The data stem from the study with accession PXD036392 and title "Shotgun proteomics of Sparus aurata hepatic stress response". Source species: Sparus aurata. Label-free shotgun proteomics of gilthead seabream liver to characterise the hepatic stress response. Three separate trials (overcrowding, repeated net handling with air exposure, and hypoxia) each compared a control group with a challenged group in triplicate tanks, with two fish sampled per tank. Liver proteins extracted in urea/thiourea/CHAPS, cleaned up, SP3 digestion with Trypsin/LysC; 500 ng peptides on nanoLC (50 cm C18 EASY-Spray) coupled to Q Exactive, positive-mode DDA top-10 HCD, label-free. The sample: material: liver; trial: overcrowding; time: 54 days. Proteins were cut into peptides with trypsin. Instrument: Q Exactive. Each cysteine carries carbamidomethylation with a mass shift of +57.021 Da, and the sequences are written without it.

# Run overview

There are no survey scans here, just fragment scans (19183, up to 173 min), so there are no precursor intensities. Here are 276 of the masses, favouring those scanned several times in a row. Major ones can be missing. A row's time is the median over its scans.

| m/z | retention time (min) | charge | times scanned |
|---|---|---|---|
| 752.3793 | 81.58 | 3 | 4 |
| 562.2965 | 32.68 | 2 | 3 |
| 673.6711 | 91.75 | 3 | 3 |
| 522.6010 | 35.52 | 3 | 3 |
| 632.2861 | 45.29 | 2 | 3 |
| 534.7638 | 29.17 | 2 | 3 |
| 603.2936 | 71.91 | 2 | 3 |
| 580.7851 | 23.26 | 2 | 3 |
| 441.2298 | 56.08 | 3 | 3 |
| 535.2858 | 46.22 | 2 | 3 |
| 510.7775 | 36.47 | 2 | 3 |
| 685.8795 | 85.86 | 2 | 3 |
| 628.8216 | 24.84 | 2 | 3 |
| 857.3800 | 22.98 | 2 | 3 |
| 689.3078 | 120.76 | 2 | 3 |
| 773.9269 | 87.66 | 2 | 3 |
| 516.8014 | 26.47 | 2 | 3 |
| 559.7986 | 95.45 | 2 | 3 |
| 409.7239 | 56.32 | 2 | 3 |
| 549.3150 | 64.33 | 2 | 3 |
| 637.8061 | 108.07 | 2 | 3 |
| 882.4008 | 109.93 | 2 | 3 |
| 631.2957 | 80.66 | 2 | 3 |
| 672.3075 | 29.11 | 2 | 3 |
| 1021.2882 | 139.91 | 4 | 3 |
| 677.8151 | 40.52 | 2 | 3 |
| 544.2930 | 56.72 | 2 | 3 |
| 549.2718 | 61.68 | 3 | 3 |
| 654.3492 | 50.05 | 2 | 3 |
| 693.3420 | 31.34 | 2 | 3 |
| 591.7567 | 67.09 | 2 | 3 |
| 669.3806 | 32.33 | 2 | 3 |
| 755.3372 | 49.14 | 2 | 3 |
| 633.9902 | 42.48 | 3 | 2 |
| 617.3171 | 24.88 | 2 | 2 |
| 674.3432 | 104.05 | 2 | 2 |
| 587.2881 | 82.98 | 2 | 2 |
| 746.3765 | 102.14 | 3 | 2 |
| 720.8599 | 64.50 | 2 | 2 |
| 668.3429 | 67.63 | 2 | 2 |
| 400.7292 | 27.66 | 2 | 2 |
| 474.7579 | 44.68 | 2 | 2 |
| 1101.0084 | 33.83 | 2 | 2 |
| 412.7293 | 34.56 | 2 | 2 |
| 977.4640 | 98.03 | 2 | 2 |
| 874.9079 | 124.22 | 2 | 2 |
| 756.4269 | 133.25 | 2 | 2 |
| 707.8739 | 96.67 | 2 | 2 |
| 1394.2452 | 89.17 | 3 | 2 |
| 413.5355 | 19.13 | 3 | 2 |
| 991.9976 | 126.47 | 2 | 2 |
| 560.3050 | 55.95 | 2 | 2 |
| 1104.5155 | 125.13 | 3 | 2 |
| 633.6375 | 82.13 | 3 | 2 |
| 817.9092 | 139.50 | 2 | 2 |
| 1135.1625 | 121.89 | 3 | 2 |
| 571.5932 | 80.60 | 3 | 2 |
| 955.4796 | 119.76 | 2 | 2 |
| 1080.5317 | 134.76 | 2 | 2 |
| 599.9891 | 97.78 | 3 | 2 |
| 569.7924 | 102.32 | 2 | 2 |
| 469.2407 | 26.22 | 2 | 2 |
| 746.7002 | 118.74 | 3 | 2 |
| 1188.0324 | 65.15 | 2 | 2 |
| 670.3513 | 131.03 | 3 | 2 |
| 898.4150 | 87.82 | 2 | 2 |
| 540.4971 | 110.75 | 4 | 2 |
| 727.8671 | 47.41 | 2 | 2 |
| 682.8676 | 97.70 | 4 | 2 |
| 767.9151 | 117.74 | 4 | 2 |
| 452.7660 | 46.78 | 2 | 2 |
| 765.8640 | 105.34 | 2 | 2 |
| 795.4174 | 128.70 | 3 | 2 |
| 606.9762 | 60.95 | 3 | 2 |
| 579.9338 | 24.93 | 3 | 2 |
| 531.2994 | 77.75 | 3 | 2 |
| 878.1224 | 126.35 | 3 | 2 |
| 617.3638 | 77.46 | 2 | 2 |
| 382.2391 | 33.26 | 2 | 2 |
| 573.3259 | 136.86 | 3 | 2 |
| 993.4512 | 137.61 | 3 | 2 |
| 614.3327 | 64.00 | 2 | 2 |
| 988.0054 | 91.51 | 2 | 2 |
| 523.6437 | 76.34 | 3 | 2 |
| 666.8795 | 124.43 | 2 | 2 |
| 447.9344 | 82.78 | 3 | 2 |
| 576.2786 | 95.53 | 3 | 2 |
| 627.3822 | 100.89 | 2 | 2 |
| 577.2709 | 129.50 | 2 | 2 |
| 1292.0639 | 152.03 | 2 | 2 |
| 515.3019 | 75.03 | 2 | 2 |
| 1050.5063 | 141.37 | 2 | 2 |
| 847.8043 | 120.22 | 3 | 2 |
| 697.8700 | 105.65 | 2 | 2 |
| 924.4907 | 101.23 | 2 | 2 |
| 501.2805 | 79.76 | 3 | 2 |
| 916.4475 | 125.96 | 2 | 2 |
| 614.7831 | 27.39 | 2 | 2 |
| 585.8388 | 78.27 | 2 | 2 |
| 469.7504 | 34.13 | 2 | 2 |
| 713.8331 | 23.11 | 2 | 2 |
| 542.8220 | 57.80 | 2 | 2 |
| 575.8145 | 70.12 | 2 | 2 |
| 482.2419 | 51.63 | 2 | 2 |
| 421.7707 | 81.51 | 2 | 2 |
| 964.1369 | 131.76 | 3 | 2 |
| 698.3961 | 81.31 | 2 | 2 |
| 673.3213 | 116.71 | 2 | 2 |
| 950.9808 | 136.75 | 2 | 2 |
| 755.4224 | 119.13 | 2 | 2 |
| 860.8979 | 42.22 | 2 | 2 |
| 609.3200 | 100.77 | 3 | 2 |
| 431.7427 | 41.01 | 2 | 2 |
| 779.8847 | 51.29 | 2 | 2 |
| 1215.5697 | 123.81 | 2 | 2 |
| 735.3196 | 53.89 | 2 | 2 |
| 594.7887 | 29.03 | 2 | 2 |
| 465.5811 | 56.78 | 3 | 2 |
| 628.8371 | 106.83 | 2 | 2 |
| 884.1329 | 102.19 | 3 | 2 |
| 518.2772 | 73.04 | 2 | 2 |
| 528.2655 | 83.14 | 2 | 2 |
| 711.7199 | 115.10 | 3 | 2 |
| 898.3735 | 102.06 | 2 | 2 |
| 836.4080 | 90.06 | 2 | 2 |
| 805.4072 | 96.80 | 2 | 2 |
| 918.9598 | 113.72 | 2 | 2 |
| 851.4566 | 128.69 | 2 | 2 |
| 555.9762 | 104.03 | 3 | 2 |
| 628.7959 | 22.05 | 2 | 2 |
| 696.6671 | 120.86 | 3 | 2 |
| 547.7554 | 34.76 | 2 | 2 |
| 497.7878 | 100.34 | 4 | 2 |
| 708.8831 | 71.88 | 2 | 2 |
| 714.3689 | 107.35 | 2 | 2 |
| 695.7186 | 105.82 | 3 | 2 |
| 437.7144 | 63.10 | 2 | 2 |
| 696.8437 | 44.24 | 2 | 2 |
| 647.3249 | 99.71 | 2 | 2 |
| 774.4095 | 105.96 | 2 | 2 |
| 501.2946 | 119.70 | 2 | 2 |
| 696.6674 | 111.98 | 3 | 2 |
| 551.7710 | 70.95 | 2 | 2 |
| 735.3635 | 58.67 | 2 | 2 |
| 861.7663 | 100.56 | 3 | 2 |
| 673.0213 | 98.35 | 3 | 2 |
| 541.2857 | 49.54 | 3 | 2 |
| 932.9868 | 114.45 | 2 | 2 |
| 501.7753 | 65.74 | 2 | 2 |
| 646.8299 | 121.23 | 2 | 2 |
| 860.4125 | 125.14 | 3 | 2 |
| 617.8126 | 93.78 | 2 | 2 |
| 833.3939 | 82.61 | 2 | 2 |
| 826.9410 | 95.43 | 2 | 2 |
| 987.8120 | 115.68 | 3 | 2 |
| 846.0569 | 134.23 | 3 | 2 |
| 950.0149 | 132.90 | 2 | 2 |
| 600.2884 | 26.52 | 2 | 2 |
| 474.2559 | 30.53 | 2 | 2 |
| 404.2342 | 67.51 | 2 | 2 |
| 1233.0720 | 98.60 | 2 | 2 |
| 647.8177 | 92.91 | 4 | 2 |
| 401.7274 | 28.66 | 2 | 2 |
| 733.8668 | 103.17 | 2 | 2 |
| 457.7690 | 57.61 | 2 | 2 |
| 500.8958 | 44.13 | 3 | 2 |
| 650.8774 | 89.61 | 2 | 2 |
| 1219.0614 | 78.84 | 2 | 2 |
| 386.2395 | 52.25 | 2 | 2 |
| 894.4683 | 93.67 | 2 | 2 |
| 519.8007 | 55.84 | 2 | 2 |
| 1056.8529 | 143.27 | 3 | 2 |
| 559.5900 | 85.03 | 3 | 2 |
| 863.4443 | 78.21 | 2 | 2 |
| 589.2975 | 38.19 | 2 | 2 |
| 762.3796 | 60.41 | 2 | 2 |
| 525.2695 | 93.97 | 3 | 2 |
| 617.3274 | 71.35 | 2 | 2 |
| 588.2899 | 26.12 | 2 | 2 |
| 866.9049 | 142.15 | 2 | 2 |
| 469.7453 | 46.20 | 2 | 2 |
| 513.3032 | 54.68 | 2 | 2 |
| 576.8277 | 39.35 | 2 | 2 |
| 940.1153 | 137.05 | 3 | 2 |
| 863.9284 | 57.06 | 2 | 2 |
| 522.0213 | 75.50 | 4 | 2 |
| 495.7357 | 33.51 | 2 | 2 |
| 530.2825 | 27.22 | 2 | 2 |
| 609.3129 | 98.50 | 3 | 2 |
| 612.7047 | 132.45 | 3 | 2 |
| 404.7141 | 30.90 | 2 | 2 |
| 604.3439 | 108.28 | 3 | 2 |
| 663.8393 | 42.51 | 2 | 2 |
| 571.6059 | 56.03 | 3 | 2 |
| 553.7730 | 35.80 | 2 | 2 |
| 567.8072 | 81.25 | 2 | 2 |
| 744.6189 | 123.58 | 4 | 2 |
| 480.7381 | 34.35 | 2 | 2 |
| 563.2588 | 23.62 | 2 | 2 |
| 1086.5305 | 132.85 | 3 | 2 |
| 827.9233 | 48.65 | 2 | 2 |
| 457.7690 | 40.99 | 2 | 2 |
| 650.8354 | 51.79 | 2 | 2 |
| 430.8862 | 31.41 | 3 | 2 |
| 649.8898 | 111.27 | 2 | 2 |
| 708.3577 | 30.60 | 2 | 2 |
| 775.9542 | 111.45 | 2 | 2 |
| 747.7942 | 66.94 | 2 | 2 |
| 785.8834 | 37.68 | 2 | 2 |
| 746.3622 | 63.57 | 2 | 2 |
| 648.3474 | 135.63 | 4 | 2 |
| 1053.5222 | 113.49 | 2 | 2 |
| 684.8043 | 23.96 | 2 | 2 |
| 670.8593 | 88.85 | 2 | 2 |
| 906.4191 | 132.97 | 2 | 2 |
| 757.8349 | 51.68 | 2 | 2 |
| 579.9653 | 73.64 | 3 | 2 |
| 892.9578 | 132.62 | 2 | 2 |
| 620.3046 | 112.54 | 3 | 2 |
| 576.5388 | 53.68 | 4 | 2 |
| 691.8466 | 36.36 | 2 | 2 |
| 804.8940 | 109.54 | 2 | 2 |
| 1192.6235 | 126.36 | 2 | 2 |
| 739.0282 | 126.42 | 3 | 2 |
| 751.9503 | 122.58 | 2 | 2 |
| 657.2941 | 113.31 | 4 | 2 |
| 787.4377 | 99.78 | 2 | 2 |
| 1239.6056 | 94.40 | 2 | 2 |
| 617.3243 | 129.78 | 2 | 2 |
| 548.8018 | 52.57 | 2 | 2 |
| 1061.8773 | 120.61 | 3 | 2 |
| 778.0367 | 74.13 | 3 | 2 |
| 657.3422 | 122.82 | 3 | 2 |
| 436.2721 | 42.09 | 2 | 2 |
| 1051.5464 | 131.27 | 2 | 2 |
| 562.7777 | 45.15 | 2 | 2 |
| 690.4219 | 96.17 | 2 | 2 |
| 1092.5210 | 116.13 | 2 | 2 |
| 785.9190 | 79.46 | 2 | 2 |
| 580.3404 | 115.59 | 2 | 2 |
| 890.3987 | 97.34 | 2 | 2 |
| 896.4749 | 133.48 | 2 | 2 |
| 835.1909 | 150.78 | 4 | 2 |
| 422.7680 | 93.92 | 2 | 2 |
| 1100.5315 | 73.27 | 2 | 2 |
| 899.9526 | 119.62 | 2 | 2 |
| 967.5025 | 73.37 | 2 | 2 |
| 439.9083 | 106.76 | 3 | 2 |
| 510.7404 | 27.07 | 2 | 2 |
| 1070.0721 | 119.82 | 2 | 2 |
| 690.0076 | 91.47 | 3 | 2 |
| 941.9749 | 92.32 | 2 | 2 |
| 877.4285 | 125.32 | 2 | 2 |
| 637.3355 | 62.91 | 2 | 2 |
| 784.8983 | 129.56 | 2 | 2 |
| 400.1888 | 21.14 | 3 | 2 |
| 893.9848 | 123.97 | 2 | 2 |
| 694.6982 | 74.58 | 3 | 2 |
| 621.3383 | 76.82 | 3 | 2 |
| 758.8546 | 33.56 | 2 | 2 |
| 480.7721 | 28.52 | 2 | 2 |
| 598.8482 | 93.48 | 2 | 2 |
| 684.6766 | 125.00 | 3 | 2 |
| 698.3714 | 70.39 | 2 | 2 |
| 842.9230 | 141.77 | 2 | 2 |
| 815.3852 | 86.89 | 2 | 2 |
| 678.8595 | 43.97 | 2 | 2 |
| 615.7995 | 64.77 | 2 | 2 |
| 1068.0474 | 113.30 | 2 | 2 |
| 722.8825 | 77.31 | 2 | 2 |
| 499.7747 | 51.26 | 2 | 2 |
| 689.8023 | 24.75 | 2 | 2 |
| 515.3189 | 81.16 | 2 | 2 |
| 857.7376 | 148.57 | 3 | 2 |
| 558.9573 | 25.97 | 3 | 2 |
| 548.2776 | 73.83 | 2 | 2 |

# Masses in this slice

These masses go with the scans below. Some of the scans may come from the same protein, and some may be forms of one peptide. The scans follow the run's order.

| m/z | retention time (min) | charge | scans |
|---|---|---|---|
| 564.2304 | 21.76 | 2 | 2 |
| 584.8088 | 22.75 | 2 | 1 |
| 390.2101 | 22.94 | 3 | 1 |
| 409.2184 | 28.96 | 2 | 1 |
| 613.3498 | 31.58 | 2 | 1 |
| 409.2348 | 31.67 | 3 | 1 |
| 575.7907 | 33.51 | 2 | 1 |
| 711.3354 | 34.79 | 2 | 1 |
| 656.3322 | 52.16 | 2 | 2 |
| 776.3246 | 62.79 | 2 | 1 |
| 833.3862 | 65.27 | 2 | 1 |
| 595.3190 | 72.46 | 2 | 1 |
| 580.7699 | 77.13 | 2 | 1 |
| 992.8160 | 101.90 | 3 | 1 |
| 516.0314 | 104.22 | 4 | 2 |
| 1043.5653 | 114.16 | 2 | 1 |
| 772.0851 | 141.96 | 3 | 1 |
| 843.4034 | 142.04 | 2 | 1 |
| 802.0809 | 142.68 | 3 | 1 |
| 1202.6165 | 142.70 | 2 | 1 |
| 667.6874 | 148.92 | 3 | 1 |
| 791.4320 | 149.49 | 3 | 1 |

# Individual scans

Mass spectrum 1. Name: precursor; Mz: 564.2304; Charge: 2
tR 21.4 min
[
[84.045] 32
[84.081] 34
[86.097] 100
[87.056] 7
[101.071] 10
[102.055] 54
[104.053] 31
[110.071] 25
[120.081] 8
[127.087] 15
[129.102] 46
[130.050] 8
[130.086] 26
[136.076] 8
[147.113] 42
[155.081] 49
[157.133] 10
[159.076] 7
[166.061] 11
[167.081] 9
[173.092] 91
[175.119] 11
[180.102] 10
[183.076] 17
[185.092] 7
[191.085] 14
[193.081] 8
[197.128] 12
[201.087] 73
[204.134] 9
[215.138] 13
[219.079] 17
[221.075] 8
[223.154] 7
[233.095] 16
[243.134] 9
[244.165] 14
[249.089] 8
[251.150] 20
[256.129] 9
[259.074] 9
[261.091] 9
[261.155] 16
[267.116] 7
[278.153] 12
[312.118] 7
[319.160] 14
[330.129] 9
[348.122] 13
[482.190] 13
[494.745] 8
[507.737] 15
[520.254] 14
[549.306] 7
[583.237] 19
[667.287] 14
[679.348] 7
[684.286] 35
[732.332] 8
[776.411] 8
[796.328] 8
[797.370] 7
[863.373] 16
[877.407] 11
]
Marked peaks:
m/z 147.113: y1 +K
m/z 278.153: y2 +M
m/z 520.254: y4 +NQ
m/z 667.287: y5 +M(+15.99)
m/z 796.328: y6 +E
m/z 201.087: b2 +AE
m/z 129.102: y1-H2O
m/z 130.086: y1-NH3
m/z 732.332: y6-CH4SO
m/z 863.373: y7-CH4SO
m/z 183.076: b2-H2O
m/z 173.092: a2
m/z 84.045: imm E-H2O
m/z 84.081: imm K-NH3
m/z 87.056: imm N
m/z 101.071: imm Q
m/z 102.055: imm E
m/z 104.053: imm M
Peptide call: AEMEM(+15.99)NQMK
Match confidence: secure, 98%
From: Carboxypeptidase A4 (CPA2, A0A671TW43)

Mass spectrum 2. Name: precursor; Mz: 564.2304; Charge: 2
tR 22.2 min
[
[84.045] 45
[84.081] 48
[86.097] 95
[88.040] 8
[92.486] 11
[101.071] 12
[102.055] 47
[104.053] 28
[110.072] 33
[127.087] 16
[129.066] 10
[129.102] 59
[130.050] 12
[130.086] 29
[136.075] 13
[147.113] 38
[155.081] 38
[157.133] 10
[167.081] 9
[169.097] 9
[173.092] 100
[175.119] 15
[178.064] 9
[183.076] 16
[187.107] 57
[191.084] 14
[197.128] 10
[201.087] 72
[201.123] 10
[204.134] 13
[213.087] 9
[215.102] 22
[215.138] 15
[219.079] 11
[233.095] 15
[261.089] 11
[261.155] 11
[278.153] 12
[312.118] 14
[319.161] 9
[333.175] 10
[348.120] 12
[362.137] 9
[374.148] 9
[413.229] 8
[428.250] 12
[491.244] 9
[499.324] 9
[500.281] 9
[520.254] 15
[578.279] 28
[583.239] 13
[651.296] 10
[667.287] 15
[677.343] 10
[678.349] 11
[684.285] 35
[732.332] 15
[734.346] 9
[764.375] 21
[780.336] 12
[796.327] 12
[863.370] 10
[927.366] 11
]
The same precursor as scan 1. A modification may sit on another residue here, which would move the fragments between the two sites. The peaks in common include scan 1's b2, y1, y2 and y4.
Marked peaks:
m/z 147.113: y1 +K
m/z 278.153: y2 +M
m/z 520.254: y4 +NQ
m/z 651.296: y5 +M
m/z 780.336: y6 +E
m/z 927.366: y7 +M(+15.99)
m/z 201.087: b2 +AE
m/z 348.120: b3 +M(+15.99)
m/z 129.102: y1-H2O
m/z 130.086: y1-NH3
m/z 863.370: y7-CH4SO
m/z 183.076: b2-H2O
m/z 173.092: a2
m/z 374.148: internal MNQ
m/z 84.045: imm E-H2O
m/z 84.081: imm K-NH3
m/z 101.071: imm Q
m/z 102.055: imm E
m/z 104.053: imm M
Peptide call: AEM(+15.99)EMNQMK
Match confidence: uncertain, 55%
Other candidates: AEMEM(+15.99)NQMK, uncertain, 40%
From: Carboxypeptidase A4 (CPA2, A0A671TW43)
Further peaks fit a co-eluting peptide: DVM(+15.99)SVSSAADK [z=2] - b2 215.102, y3 333.175, b3 362.137, y5 491.244, y6 578.279, y7 677.343, y8 764.375

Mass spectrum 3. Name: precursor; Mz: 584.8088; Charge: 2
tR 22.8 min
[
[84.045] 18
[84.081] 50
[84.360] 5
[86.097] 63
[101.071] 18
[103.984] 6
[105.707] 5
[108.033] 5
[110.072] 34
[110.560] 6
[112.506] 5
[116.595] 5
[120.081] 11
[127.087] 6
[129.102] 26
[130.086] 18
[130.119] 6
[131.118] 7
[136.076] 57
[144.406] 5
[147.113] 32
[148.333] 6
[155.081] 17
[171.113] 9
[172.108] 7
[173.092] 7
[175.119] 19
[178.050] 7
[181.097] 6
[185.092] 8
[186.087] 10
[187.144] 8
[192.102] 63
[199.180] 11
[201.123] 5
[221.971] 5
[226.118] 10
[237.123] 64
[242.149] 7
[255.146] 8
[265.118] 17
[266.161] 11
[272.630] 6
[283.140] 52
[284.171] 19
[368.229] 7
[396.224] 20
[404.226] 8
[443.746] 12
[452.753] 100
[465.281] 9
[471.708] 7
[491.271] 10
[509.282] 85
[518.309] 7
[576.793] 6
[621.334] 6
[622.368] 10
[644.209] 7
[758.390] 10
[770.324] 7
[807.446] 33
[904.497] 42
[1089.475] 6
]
Marked peaks:
m/z 147.113: y1 +K
m/z 284.171: y2 +H
m/z 509.282: y4 +PQ
m/z 622.368: y5 +L
m/z 807.446: y7 +GQ
m/z 404.226: y7(2+)
m/z 904.497: y8 +P
m/z 452.753: y8(2+)
m/z 265.118: b2 +YT
m/z 129.102: y1-H2O
m/z 130.086: y1-NH3
m/z 266.161: y2-H2O
m/z 491.271: y4-H2O
m/z 237.123: a2
m/z 127.087: internal PG-CO
m/z 155.081: internal PG
m/z 186.087: internal GQ
m/z 226.118: internal PQ
m/z 242.149: internal QL
m/z 283.140: internal PGQ
m/z 396.224: internal PGQL
m/z 621.334: internal PGQLPQ
m/z 84.045: imm Q-NH3
m/z 84.081: imm K-NH3
m/z 86.097: imm L/I
m/z 101.071: imm Q
m/z 110.072: imm H
m/z 136.076: imm Y
Peptide call: YTPGQLPQHK
Match confidence: secure, 99%
From: Alpha-L-fucosidase (FUCA1, A0A671U477)

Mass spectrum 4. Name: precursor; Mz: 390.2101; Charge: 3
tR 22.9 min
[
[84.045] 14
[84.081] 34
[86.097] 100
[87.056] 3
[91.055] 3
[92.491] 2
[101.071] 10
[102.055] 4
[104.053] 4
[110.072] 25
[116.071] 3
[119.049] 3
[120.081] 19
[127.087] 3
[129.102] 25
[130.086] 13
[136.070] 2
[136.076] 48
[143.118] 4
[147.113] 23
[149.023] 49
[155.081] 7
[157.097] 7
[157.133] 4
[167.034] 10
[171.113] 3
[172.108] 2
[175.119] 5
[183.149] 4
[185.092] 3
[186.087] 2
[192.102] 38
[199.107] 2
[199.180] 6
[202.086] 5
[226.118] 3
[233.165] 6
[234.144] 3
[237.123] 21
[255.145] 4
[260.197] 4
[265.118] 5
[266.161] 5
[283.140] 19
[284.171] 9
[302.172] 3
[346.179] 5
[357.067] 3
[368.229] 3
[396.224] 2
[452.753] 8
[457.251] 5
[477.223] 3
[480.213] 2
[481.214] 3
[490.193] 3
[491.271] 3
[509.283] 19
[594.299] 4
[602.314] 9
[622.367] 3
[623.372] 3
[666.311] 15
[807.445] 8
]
The same neutral mass as scan 3, at another charge and at about the same time. Shared peaks include that scan's b2, y1, y2, y4, y5, y7 and y8(2+).
Marked peaks:
m/z 147.113: y1 +K
m/z 284.171: y2 +H
m/z 509.283: y4 +PQ
m/z 255.145: y4(2+)
m/z 622.367: y5 +L
m/z 807.445: y7 +GQ
m/z 452.753: y8(2+) +P
m/z 302.172: y8(3+)
m/z 265.118: b2 +YT
m/z 129.102: y1-H2O
m/z 130.086: y1-NH3
m/z 266.161: y2-H2O
m/z 491.271: y4-H2O
m/z 237.123: a2
m/z 127.087: internal PG-CO
m/z 155.081: internal PG
m/z 171.113: internal TP-CO
m/z 186.087: internal GQ
m/z 199.107: internal TP
m/z 226.118: internal PQ
m/z 283.140: internal PGQ
m/z 396.224: internal PGQL
m/z 84.045: imm Q-NH3
m/z 84.081: imm K-NH3
m/z 86.097: imm L/I
m/z 101.071: imm Q
m/z 110.072: imm H
m/z 136.076: imm Y
Peptide call: YTPGQLPQHK
Match confidence: secure, 99%
From: Alpha-L-fucosidase (FUCA1, A0A671U477)

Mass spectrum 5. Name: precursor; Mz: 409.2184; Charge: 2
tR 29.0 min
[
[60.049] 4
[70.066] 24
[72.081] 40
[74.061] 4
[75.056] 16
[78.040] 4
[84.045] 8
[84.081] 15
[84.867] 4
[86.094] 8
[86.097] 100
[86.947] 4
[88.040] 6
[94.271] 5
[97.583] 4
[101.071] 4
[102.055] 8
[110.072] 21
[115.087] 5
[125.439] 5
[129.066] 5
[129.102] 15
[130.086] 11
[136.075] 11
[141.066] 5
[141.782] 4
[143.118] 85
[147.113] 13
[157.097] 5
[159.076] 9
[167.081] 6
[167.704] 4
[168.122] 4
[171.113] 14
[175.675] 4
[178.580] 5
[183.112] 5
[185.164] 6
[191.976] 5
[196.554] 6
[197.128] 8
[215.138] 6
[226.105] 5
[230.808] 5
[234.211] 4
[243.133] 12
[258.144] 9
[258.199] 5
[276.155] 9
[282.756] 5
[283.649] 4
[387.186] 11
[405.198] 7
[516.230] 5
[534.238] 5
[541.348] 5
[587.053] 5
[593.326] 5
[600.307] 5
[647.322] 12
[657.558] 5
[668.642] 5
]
Marked peaks:
m/z 147.113: y1 +K
m/z 276.155: y2 +E
m/z 405.198: y3 +E
m/z 534.238: y4 +E
m/z 647.322: y5 +L
m/z 171.113: b2 +GI
m/z 129.102: y1-H2O
m/z 130.086: y1-NH3
m/z 258.144: y2-H2O
m/z 387.186: y3-H2O
m/z 516.230: y4-H2O
m/z 143.118: a2
m/z 215.138: internal LE-CO
m/z 243.133: internal LE
m/z 84.045: imm E-H2O
m/z 84.081: imm K-NH3
m/z 86.097: imm L/I
m/z 102.055: imm E
Peptide call: GILEEEK
Match confidence: secure, 99%
From: Zgc:64106 (zgc:64106, A0A671U413)

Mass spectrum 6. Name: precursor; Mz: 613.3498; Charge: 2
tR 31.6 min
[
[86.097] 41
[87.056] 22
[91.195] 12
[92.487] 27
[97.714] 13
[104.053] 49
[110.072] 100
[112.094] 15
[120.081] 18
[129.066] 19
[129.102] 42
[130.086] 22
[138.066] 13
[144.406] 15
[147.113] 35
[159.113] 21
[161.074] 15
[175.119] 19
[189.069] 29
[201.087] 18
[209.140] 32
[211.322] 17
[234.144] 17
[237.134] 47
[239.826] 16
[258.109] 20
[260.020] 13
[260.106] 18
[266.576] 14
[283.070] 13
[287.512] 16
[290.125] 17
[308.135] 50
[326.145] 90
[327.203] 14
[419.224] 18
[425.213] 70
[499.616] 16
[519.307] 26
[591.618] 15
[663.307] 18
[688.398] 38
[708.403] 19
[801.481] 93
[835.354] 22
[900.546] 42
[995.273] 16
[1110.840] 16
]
Marked peaks:
m/z 147.113: y1 +K
m/z 234.144: y2 +S
m/z 419.224: y4 +NA
m/z 688.398: y7 +GLV
m/z 801.481: y8 +I
m/z 900.546: y9 +V
m/z 519.307: y10(2+) +H
m/z 326.145: b3 +TSH
m/z 425.213: b4 +V
m/z 708.403: b7 +IGL
m/z 129.102: y1-H2O
m/z 130.086: y1-NH3
m/z 308.135: b3-H2O
m/z 209.140: internal HV-CO
m/z 237.134: internal HV
m/z 327.203: internal LVN
m/z 86.097: imm L/I
m/z 87.056: imm N
m/z 110.072: imm H
Peptide call: TSHVIGLVNASK
Match confidence: secure, 99%
From: Interferon-induced protein with tetratricopeptide repeats 1-like (LOC115590993, A0A671URK2)

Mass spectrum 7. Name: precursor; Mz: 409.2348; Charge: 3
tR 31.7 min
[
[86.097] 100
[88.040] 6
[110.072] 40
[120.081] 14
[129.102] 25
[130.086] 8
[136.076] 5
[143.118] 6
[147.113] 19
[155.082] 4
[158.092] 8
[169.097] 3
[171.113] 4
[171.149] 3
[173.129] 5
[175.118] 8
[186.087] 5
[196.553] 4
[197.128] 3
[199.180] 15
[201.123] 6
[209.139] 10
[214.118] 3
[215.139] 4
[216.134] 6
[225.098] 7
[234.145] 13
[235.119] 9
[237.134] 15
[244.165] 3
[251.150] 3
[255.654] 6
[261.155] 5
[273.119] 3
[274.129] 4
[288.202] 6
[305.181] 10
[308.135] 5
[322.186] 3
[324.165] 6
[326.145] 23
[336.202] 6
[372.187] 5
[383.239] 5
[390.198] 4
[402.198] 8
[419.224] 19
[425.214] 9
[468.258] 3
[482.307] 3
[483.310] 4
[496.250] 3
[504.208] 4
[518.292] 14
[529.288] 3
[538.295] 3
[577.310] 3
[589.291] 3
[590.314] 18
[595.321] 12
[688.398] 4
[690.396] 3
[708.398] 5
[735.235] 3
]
Same neutral mass as scan 6, at another charge and at about the same time. The peaks in common include that scan's b3, b4, b7, y1, y2, y4 and y7.
Marked peaks:
m/z 147.113: y1 +K
m/z 234.145: y2 +S
m/z 305.181: y3 +A
m/z 419.224: y4 +N
m/z 518.292: y5 +V
m/z 688.398: y7 +GL
m/z 326.145: b3 +TSH
m/z 425.214: b4 +V
m/z 538.295: b5 +I
m/z 595.321: b6 +G
m/z 708.398: b7 +L
m/z 129.102: y1-H2O
m/z 130.086: y1-NH3
m/z 216.134: y2-H2O
m/z 402.198: y4-NH3
m/z 308.135: b3-H2O
m/z 577.310: b6-H2O
m/z 690.396: b7-H2O
m/z 143.118: internal IG-CO
m/z 158.092: internal NA-CO
m/z 171.113: internal IG
m/z 186.087: internal NA
m/z 209.139: internal HV-CO
m/z 214.118: internal VN
m/z 225.098: internal SH
m/z 237.134: internal HV
m/z 273.119: internal NAS
m/z 324.165: internal SHV
m/z 372.187: internal VNAS
m/z 86.097: imm L/I
m/z 110.072: imm H
Peptide call: TSHVIGLVNASK
Match confidence: secure, 99%
From: Interferon-induced protein with tetratricopeptide repeats 1-like (LOC115590993, A0A671URK2)

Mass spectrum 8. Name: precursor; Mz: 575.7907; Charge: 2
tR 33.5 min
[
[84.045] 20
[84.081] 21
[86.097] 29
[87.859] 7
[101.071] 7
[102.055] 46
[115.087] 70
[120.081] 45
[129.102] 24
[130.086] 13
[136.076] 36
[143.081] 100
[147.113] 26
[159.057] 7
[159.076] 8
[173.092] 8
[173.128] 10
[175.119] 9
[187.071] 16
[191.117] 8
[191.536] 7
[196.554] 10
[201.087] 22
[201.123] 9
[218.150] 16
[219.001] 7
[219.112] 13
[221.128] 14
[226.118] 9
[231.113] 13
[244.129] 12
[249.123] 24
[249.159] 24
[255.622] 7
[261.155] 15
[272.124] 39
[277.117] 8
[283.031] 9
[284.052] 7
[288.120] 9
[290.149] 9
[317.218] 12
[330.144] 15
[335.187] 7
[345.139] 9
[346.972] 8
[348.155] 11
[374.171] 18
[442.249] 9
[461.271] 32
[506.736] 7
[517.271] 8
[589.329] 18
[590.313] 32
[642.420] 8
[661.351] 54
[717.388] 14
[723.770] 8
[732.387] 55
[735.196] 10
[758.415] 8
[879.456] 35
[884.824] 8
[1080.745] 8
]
Marked peaks:
m/z 147.113: y1 +K
m/z 218.150: y2 +A
m/z 317.218: y3 +V
m/z 461.271: y5 +GS
m/z 590.313: y6 +E
m/z 661.351: y7 +A
m/z 732.387: y8 +A
m/z 879.456: y9 +F
m/z 143.081: b2 +AA
m/z 272.124: b3 +E
m/z 129.102: y1-H2O
m/z 130.086: y1-NH3
m/z 201.123: y2-NH3
m/z 115.087: a2
m/z 244.129: a3
m/z 159.076: internal EG-CO
m/z 173.092: internal AE-CO
m/z 187.071: internal EG
m/z 191.117: internal FA-CO
m/z 201.087: internal AE
m/z 219.112: internal FA
m/z 249.123: internal EF-CO
m/z 277.117: internal EF
m/z 290.149: internal FAA
m/z 330.144: internal AEF-H2O
m/z 345.139: internal AEGS
m/z 348.155: internal AEF
m/z 84.045: imm E-H2O
m/z 84.081: imm K-NH3
m/z 102.055: imm E
m/z 120.081: imm F
Peptide call: AAEFAAEGSVAK
Match confidence: secure, 99%
From: Transducin beta like 2 (TBL2, A0A671YB65)

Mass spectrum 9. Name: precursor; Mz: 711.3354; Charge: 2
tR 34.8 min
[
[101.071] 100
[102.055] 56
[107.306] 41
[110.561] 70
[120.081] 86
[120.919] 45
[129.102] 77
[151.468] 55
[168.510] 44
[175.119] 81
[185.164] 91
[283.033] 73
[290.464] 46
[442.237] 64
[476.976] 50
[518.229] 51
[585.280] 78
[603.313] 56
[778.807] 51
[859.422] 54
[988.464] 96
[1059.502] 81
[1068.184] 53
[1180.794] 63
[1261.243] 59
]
Marked peaks:
m/z 175.119: y1 +R
m/z 603.313: y5
m/z 859.422: y7 +QQ
m/z 988.464: y8 +E
m/z 1059.502: y9 +A
m/z 585.280: y10-H2O(2+)
m/z 101.071: imm Q
m/z 102.055: imm E
m/z 120.081: imm F
Peptide call: FSQAEQQDALER
Match confidence: probable, 90%
From: Translocated promoter region, nuclear basket protein (TPR, A0A671VJL2)

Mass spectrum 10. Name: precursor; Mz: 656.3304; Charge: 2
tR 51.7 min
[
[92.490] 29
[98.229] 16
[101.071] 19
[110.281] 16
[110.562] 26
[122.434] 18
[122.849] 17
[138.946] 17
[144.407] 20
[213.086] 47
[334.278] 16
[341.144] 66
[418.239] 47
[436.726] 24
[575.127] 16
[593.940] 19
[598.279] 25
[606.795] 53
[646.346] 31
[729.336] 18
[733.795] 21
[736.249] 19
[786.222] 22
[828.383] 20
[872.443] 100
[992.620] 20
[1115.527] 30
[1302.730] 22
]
Marked peaks:
m/z 418.239: y4
m/z 646.346: y6 +LD
m/z 872.443: y8 +PE
m/z 436.726: y8(2+)
m/z 1115.527: y10 +DQ
m/z 606.795: y11(2+) +P
m/z 598.279: y11-NH3(2+)
m/z 341.144: internal PDQ
m/z 101.071: imm Q
Peptide call: VPDQPELDSVGR
Match confidence: probable, 90%
From: Carboxypeptidase A4 (CPA2, A0A671TW43)

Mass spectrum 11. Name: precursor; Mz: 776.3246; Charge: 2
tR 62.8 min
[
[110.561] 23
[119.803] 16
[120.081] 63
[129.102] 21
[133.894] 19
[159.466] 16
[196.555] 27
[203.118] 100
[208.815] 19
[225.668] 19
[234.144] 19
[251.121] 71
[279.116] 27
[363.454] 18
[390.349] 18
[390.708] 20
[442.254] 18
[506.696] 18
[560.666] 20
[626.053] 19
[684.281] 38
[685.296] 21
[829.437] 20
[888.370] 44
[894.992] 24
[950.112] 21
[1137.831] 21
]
Marked peaks:
m/z 234.144: y2 +SK
m/z 684.281: y6
m/z 888.370: y8 +GF
m/z 279.116: b2 +FM
m/z 129.102: y1-H2O
m/z 251.121: a2
m/z 120.081: imm F
Peptide call: FMEQQGFGDDYSK
Match confidence: probable, 90%
From: Beta-hexosaminidase (HEXB, A0A671W3X0)

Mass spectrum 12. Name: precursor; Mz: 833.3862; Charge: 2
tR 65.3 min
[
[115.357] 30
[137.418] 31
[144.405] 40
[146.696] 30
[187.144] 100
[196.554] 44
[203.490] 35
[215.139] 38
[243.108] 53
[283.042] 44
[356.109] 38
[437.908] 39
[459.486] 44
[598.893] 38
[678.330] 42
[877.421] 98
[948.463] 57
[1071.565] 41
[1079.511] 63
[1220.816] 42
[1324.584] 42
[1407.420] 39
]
Marked peaks:
m/z 877.421: y8
m/z 948.463: y9 +A
m/z 1079.511: y10 +M
Peptide call: NLTEEMASQDESIAK
Match confidence: uncertain, 60%
Other candidates: another sequence or form, uncertain, 40%
From: Myosin heavy chain, fast skeletal muscle (LOC115575705, A0A671XK63), if the peptide is right

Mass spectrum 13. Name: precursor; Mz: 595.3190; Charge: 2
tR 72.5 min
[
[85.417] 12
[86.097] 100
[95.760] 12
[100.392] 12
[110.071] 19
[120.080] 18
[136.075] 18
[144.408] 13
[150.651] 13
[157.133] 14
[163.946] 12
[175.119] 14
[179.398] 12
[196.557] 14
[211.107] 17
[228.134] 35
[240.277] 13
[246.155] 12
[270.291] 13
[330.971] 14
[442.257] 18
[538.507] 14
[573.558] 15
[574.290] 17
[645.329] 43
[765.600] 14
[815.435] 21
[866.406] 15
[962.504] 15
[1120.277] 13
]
Marked peaks:
m/z 175.119: y1 +R
m/z 246.155: y2 +A
m/z 574.290: y5 +AEQ
m/z 645.329: y6 +A
m/z 815.435: y8 +GL
m/z 962.504: y9 +F
m/z 228.134: b2 +LN
m/z 211.107: b2-NH3
m/z 86.097: imm L/I
m/z 120.080: imm F
Peptide call: LNFGLAAEQAR
Match confidence: secure, 99%
From: Triokinase/FMN cyclase (TKFC, A0A671VJH6)

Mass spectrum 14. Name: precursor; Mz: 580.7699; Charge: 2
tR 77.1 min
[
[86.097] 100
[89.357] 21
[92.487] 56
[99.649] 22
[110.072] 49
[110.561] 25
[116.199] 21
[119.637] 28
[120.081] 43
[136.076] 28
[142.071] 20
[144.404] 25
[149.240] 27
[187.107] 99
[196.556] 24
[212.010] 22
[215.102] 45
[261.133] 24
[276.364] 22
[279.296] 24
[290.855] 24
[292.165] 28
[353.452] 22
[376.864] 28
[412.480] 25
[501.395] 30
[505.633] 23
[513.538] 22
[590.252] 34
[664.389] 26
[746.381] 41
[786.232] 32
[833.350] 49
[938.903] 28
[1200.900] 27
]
Marked peaks:
m/z 590.252: y5
m/z 833.350: y7 +GW
m/z 215.102: b2 +DV
m/z 187.107: a2
m/z 86.097: imm L/I
Peptide call: DVLGWGENDR
Match confidence: probable, 90%
From: Serine/threonine-protein phosphatase (ppp1caa, A0A671Y8N4)

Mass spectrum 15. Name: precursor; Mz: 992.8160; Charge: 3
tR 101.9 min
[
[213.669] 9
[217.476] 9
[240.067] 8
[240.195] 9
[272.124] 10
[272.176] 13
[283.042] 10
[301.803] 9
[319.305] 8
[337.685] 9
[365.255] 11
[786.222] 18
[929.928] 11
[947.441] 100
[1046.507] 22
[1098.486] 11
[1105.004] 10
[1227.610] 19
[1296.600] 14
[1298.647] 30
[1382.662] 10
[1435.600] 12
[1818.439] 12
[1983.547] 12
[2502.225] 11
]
Marked peaks:
m/z 947.441: y10
m/z 1046.507: y11 +V
m/z 1296.600: y13 +SY
m/z 1227.610: b11
m/z 1298.647: b12 +A
m/z 272.176: a2
Peptide call: WITSAEGHFVVAPSPTSYVPTSGNAASDK
Match confidence: uncertain, 60%
Other candidates: another sequence or form, uncertain, 40%
From: UDP-glucuronosyltransferase (A0A671XQ25), if the peptide is right

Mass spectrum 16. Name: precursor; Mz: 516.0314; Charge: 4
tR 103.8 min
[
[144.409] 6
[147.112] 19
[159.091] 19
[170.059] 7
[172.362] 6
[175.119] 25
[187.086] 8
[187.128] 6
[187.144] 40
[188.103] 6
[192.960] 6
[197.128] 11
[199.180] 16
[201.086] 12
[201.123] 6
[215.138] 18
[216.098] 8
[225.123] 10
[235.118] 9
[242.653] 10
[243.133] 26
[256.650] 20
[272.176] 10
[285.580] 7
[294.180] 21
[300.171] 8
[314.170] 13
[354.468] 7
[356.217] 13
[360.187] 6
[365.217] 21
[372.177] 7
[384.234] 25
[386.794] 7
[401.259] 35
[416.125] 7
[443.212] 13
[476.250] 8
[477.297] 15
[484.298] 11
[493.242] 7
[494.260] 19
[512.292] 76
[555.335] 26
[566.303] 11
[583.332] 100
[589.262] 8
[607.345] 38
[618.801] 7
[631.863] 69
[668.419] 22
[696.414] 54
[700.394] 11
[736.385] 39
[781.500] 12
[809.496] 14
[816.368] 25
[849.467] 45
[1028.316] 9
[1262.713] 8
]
Marked peaks:
m/z 175.119: y1 +R
m/z 477.297: y8(2+)
m/z 583.332: y10(2+) +PD
m/z 1262.713: y11 +P
m/z 631.863: y11(2+)
m/z 700.394: y12(2+) +H
m/z 300.171: b2 +LW
m/z 272.176: a2
m/z 314.170: internal ALE
m/z 159.091: imm W
Peptide call: LWNTFHPPDLVRPALER
Match confidence: probable, 90%
From: NADP-dependent oxidoreductase domain-containing protein (LOC115595426, A0A671V8K8)
Further peaks fit a co-eluting peptide: RLNQALLEIEAFK [z=3] - y1 147.112, y2 294.180, y3 365.217, b3 384.234, y4 494.260, b4 512.292, y5 607.345, b6 696.414, y6 736.385, b7 809.496, y7 849.467

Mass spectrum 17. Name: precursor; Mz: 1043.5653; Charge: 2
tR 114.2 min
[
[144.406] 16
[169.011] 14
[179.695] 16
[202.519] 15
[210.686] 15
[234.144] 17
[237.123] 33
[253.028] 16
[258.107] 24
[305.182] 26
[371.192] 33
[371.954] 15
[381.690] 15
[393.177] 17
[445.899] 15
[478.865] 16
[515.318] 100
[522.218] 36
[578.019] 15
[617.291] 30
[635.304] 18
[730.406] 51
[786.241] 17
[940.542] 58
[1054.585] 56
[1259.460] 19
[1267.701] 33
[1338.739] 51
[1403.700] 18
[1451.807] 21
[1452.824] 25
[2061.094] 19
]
Marked peaks:
m/z 234.144: y2 +SK
m/z 305.182: y3 +A
m/z 515.318: y5 +PL
m/z 730.406: y7 +SQ
m/z 940.542: y9 +PI
m/z 1054.585: y10 +N
m/z 1267.701: y12 +NV
m/z 1338.739: y13 +A
m/z 1451.807: y14 +I
m/z 393.177: b3 +TYQ
m/z 522.218: b4 +E
m/z 635.304: b5 +L
m/z 617.291: b5-H2O
m/z 237.123: a2
m/z 258.107: internal QE
m/z 371.192: internal QEL
Peptide call: TYQELIANVNPISQPLASK
Match confidence: secure, 99%
From: H/ACA ribonucleoprotein complex subunit 2 (NHP2, A0A671TMP1)

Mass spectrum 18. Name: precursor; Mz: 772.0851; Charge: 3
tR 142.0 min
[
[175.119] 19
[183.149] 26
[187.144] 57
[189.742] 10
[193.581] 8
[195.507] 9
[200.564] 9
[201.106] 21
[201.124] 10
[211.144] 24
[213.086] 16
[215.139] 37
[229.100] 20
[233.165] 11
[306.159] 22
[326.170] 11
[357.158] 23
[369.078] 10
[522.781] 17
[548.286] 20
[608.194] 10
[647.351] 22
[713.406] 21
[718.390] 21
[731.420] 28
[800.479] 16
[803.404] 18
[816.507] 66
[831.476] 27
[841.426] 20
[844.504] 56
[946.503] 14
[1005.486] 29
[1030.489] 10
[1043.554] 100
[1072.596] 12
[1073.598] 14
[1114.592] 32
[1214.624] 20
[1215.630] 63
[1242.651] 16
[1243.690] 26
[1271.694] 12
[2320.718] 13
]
Marked peaks:
m/z 175.119: y1 +R
m/z 306.159: y2 +M
m/z 548.286: y4 +LE
m/z 647.351: y5 +V
m/z 718.390: y6 +A
m/z 831.476: y7 +L
m/z 946.503: y8 +D
m/z 1043.554: y9 +P
m/z 1114.592: y10 +A
m/z 1242.651: y11 +Q
m/z 731.420: b7
m/z 844.504: b8 +L
m/z 1072.596: b10 +PM
m/z 1271.694: b12 +QA
m/z 713.406: b7-H2O
m/z 816.507: a8
m/z 1243.690: a12
m/z 183.149: internal LP-CO
m/z 187.144: internal TL-CO
m/z 201.106: internal PM-CO
m/z 211.144: internal LP
m/z 213.086: internal PD
m/z 215.139: internal TL
m/z 229.100: internal PM
m/z 326.170: internal PDL
m/z 357.158: internal PMQ
m/z 1073.598: b10 M+1
Peptide call: RFVGLGTLPMQAPDLAVLEMR
Match confidence: secure, 99%
From: 2-amino-3-carboxymuconate-6-semialdehyde decarboxylase (ACMSD, A0A671VSR5)

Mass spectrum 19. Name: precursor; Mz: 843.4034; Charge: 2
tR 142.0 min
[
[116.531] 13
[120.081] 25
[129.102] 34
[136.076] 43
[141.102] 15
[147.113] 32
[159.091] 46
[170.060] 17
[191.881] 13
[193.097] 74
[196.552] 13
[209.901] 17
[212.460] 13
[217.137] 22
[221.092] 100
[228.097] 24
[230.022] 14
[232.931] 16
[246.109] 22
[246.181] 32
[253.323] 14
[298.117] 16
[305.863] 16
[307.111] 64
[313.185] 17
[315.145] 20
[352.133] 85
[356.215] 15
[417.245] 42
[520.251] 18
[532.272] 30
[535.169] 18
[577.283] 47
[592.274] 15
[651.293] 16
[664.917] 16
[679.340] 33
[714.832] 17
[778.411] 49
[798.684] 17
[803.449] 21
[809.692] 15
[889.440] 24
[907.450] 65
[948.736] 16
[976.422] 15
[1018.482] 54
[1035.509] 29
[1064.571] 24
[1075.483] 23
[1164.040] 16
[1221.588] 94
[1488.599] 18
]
Marked peaks:
m/z 147.113: y1 +K
m/z 246.181: y2 +V
m/z 417.245: y4 +NG
m/z 532.272: y5 +D
m/z 679.340: y6 +F
m/z 778.411: y7 +V
m/z 907.450: y8 +E
m/z 1035.509: y9 +Q
m/z 1221.588: y10 +W
m/z 221.092: b2 +GY
m/z 352.133: b3 +M
m/z 651.293: b5 +IW
m/z 129.102: y1-H2O
m/z 889.440: y8-H2O
m/z 1018.482: y9-NH3
m/z 193.097: a2
m/z 315.145: internal WQ
m/z 120.081: imm F
m/z 136.076: imm Y
m/z 159.091: imm W
Peptide call: GYMIWQEVFDNGVK
Match confidence: secure, 99%
From: Beta-hexosaminidase (HEXB, A0A671W3X0)

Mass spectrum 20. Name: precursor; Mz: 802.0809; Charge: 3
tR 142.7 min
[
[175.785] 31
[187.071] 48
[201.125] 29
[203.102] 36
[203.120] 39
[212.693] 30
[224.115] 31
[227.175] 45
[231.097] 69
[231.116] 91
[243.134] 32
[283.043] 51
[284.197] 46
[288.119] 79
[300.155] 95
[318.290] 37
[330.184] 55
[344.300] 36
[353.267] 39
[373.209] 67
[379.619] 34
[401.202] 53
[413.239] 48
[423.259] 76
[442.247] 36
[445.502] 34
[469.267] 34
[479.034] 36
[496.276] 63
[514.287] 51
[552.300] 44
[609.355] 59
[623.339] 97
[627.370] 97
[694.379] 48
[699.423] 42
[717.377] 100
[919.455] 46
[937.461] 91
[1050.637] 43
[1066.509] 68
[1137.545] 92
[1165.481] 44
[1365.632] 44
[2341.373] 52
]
Marked peaks:
m/z 423.259: y3 +YLK
m/z 552.300: y4 +E
m/z 623.339: y5 +A
m/z 694.379: y6 +A
m/z 937.461: y8 +EN
m/z 1066.509: y9 +E
m/z 1137.545: y10 +A
m/z 1365.632: y13 +GGN
m/z 231.097: b2 +TE
m/z 288.119: b3 +G
m/z 401.202: b4 +I
m/z 514.287: b5 +I
m/z 627.370: b6 +L
m/z 919.455: y8-H2O
m/z 496.276: b5-H2O
m/z 609.355: b6-H2O
m/z 203.102: a2
m/z 373.209: a4
m/z 187.071: internal EG
m/z 227.175: internal II
m/z 243.134: internal EI
m/z 284.197: internal GII
m/z 300.155: internal EGI
m/z 413.239: internal EGII
Peptide call: TEGIILIGEIGGNAEENAAEYLK
Match confidence: secure, 99%
From: Succinate--CoA ligase [ADP/GDP-forming] subunit alpha, mitochondrial (SUCLG1, A0A671X1X7)

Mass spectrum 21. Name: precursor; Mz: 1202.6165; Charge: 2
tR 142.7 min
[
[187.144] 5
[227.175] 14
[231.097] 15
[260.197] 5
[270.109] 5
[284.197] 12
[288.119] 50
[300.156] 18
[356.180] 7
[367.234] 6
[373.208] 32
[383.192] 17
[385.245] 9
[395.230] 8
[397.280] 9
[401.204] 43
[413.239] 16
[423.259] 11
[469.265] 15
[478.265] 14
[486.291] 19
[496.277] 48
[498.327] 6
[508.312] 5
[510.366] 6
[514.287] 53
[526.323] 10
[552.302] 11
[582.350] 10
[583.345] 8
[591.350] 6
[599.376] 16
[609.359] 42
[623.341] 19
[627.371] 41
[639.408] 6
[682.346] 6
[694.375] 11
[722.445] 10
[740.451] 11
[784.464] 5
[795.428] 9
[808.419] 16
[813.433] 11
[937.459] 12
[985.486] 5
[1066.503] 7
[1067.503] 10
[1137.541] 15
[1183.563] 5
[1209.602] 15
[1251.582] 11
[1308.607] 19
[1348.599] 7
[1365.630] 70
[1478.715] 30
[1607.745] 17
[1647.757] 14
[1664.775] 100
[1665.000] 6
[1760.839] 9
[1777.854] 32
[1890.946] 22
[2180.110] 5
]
The same neutral mass as scan 20, at another charge and at about the same time. Shared peaks include scan 20's y3, y4, y5, y6, y8, y9, y10 and y13.
Marked peaks:
m/z 260.197: y2 +LK
m/z 423.259: y3 +Y
m/z 552.302: y4 +E
m/z 623.341: y5 +A
m/z 694.375: y6 +A
m/z 808.419: y7 +N
m/z 937.459: y8 +E
m/z 1066.503: y9 +E
m/z 1137.541: y10 +A
m/z 1251.582: y11 +N
m/z 1308.607: y12 +G
m/z 1365.630: y13 +G
m/z 1478.715: y14 +I
m/z 1607.745: y15 +E
m/z 1664.775: y16 +G
m/z 1777.854: y17 +I
m/z 1890.946: y18 +L
m/z 231.097: b2 +TE
m/z 288.119: b3 +G
m/z 401.204: b4 +I
m/z 514.287: b5 +I
m/z 627.371: b6 +L
m/z 740.451: b7 +I
m/z 1348.599: y13-NH3
m/z 1647.757: y16-NH3
m/z 1760.839: y17-NH3
m/z 270.109: b3-H2O
m/z 383.192: b4-H2O
m/z 496.277: b5-H2O
m/z 609.359: b6-H2O
m/z 722.445: b7-H2O
m/z 373.208: a4
m/z 486.291: a5
m/z 599.376: a6
m/z 227.175: internal II
m/z 284.197: internal GII
m/z 300.156: internal EGI
m/z 397.280: internal GIIL
m/z 413.239: internal EGII
Peptide call: TEGIILIGEIGGNAEENAAEYLK
Match confidence: secure, 99%
From: Succinate--CoA ligase [ADP/GDP-forming] subunit alpha, mitochondrial (SUCLG1, A0A671X1X7)

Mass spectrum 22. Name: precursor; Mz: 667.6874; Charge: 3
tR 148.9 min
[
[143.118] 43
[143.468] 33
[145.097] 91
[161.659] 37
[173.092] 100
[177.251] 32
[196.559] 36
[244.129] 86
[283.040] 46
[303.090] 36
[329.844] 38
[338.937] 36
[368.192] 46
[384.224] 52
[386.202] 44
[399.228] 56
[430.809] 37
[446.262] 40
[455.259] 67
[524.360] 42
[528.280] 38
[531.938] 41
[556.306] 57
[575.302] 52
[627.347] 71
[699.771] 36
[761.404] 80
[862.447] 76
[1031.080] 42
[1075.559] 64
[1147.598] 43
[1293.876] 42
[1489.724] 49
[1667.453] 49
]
Marked peaks:
m/z 446.262: y4
m/z 575.302: y5 +E
m/z 761.404: y7 +SV
m/z 862.447: y8 +T
m/z 1075.559: y11 +AAA
m/z 173.092: b2 +TA
m/z 244.129: b3 +A
m/z 386.202: b5 +AA
m/z 556.306: b7 +VA
m/z 627.347: b8 +A
m/z 368.192: b5-H2O
m/z 145.097: a2
Peptide call: TAAAAVAAAVEAAATSVEEAVK
Match confidence: probable, 90%
From: S100 calcium binding protein U (s100u, A0A671UU33)

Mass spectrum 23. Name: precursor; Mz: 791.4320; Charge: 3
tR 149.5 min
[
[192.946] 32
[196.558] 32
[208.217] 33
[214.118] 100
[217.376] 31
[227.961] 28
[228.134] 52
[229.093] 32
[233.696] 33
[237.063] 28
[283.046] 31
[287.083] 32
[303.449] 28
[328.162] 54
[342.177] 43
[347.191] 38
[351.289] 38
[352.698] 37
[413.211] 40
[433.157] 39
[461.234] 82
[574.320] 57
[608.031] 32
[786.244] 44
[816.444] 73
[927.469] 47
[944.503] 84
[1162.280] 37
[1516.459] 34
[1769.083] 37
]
Marked peaks:
m/z 347.191: y3 +AEK
m/z 461.234: y4 +N
m/z 574.320: y5 +L
m/z 816.444: y7 +EL
m/z 944.503: y8 +Q
m/z 214.118: b2 +VN
m/z 328.162: b3 +N
m/z 927.469: y8-NH3
m/z 228.134: internal NI
m/z 229.093: internal NN
m/z 342.177: internal NNI
m/z 413.211: internal NNIA
Peptide call: VNNIAYSVLINNLQELLNAEK
Match confidence: probable, 90%
From: Carboxypeptidase A4 (CPA2, A0A671TW43)

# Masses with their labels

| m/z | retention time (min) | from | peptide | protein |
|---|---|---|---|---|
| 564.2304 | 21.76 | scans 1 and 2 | AEMEM(+15.99)NQMK | CPA2 |
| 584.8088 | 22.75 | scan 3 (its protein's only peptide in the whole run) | YTPGQLPQHK | FUCA1 (rests on one peptide) |
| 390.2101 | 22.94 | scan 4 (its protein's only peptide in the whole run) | YTPGQLPQHK | FUCA1 (rests on one peptide) |
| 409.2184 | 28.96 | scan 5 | GILEEEK | Zgc:64106 (A0A671U413) |
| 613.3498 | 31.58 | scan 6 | TSHVIGLVNASK | Interferon-induced protein with tetratricopeptide repeats 1-like (A0A671URK2) |
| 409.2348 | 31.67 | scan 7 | TSHVIGLVNASK | Interferon-induced protein with tetratricopeptide repeats 1-like (A0A671URK2) |
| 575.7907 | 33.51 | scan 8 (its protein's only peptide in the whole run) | AAEFAAEGSVAK | TBL2 (rests on one peptide) |
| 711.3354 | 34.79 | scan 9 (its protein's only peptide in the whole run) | FSQAEQQDALER | TPR (rests on one peptide) |
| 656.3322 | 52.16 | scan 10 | VPDQPELDSVGR | CPA2 |
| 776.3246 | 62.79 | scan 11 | FMEQQGFGDDYSK | HEXB |
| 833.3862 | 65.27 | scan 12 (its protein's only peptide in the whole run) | NLTEEMASQDESIAK (uncertain) | Myosin heavy chain, fast skeletal muscle (A0A671XK63), if the peptide is right (rests on one peptide) |
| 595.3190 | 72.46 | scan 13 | LNFGLAAEQAR | TKFC |
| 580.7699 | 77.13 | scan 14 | DVLGWGENDR | ppp1caa |
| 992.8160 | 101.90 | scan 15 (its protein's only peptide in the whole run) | WITSAEGHFVVAPSPTSYVPTSGNAASDK (uncertain) | UDP-glucuronosyltransferase (A0A671XQ25), if the peptide is right (rests on one peptide) |
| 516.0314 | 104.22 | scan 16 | LWNTFHPPDLVRPALER | NADP-dependent oxidoreductase domain-containing protein (A0A671V8K8) |
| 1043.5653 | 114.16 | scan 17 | TYQELIANVNPISQPLASK | NHP2 |
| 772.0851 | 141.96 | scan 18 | RFVGLGTLPMQAPDLAVLEMR | ACMSD |
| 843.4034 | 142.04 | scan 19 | GYMIWQEVFDNGVK | HEXB |
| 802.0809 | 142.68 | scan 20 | TEGIILIGEIGGNAEENAAEYLK | SUCLG1 |
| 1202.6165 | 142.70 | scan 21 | TEGIILIGEIGGNAEENAAEYLK | SUCLG1 |
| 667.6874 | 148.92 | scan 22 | TAAAAVAAAVEAAATSVEEAVK | s100u |
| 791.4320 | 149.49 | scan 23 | VNNIAYSVLINNLQELLNAEK | CPA2 |

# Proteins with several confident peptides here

- Scans 1, 2, 10 and 23: 3 peptides of Carboxypeptidase A4 (CPA2, A0A671TW43). These scans cover residues 114-143 and 356-367 of its 452 residues.
- Scans 11 and 19: 2 peptides of Beta-hexosaminidase (HEXB, A0A671W3X0). These scans cover residues 366-378 and 397-410 of its 556 residues.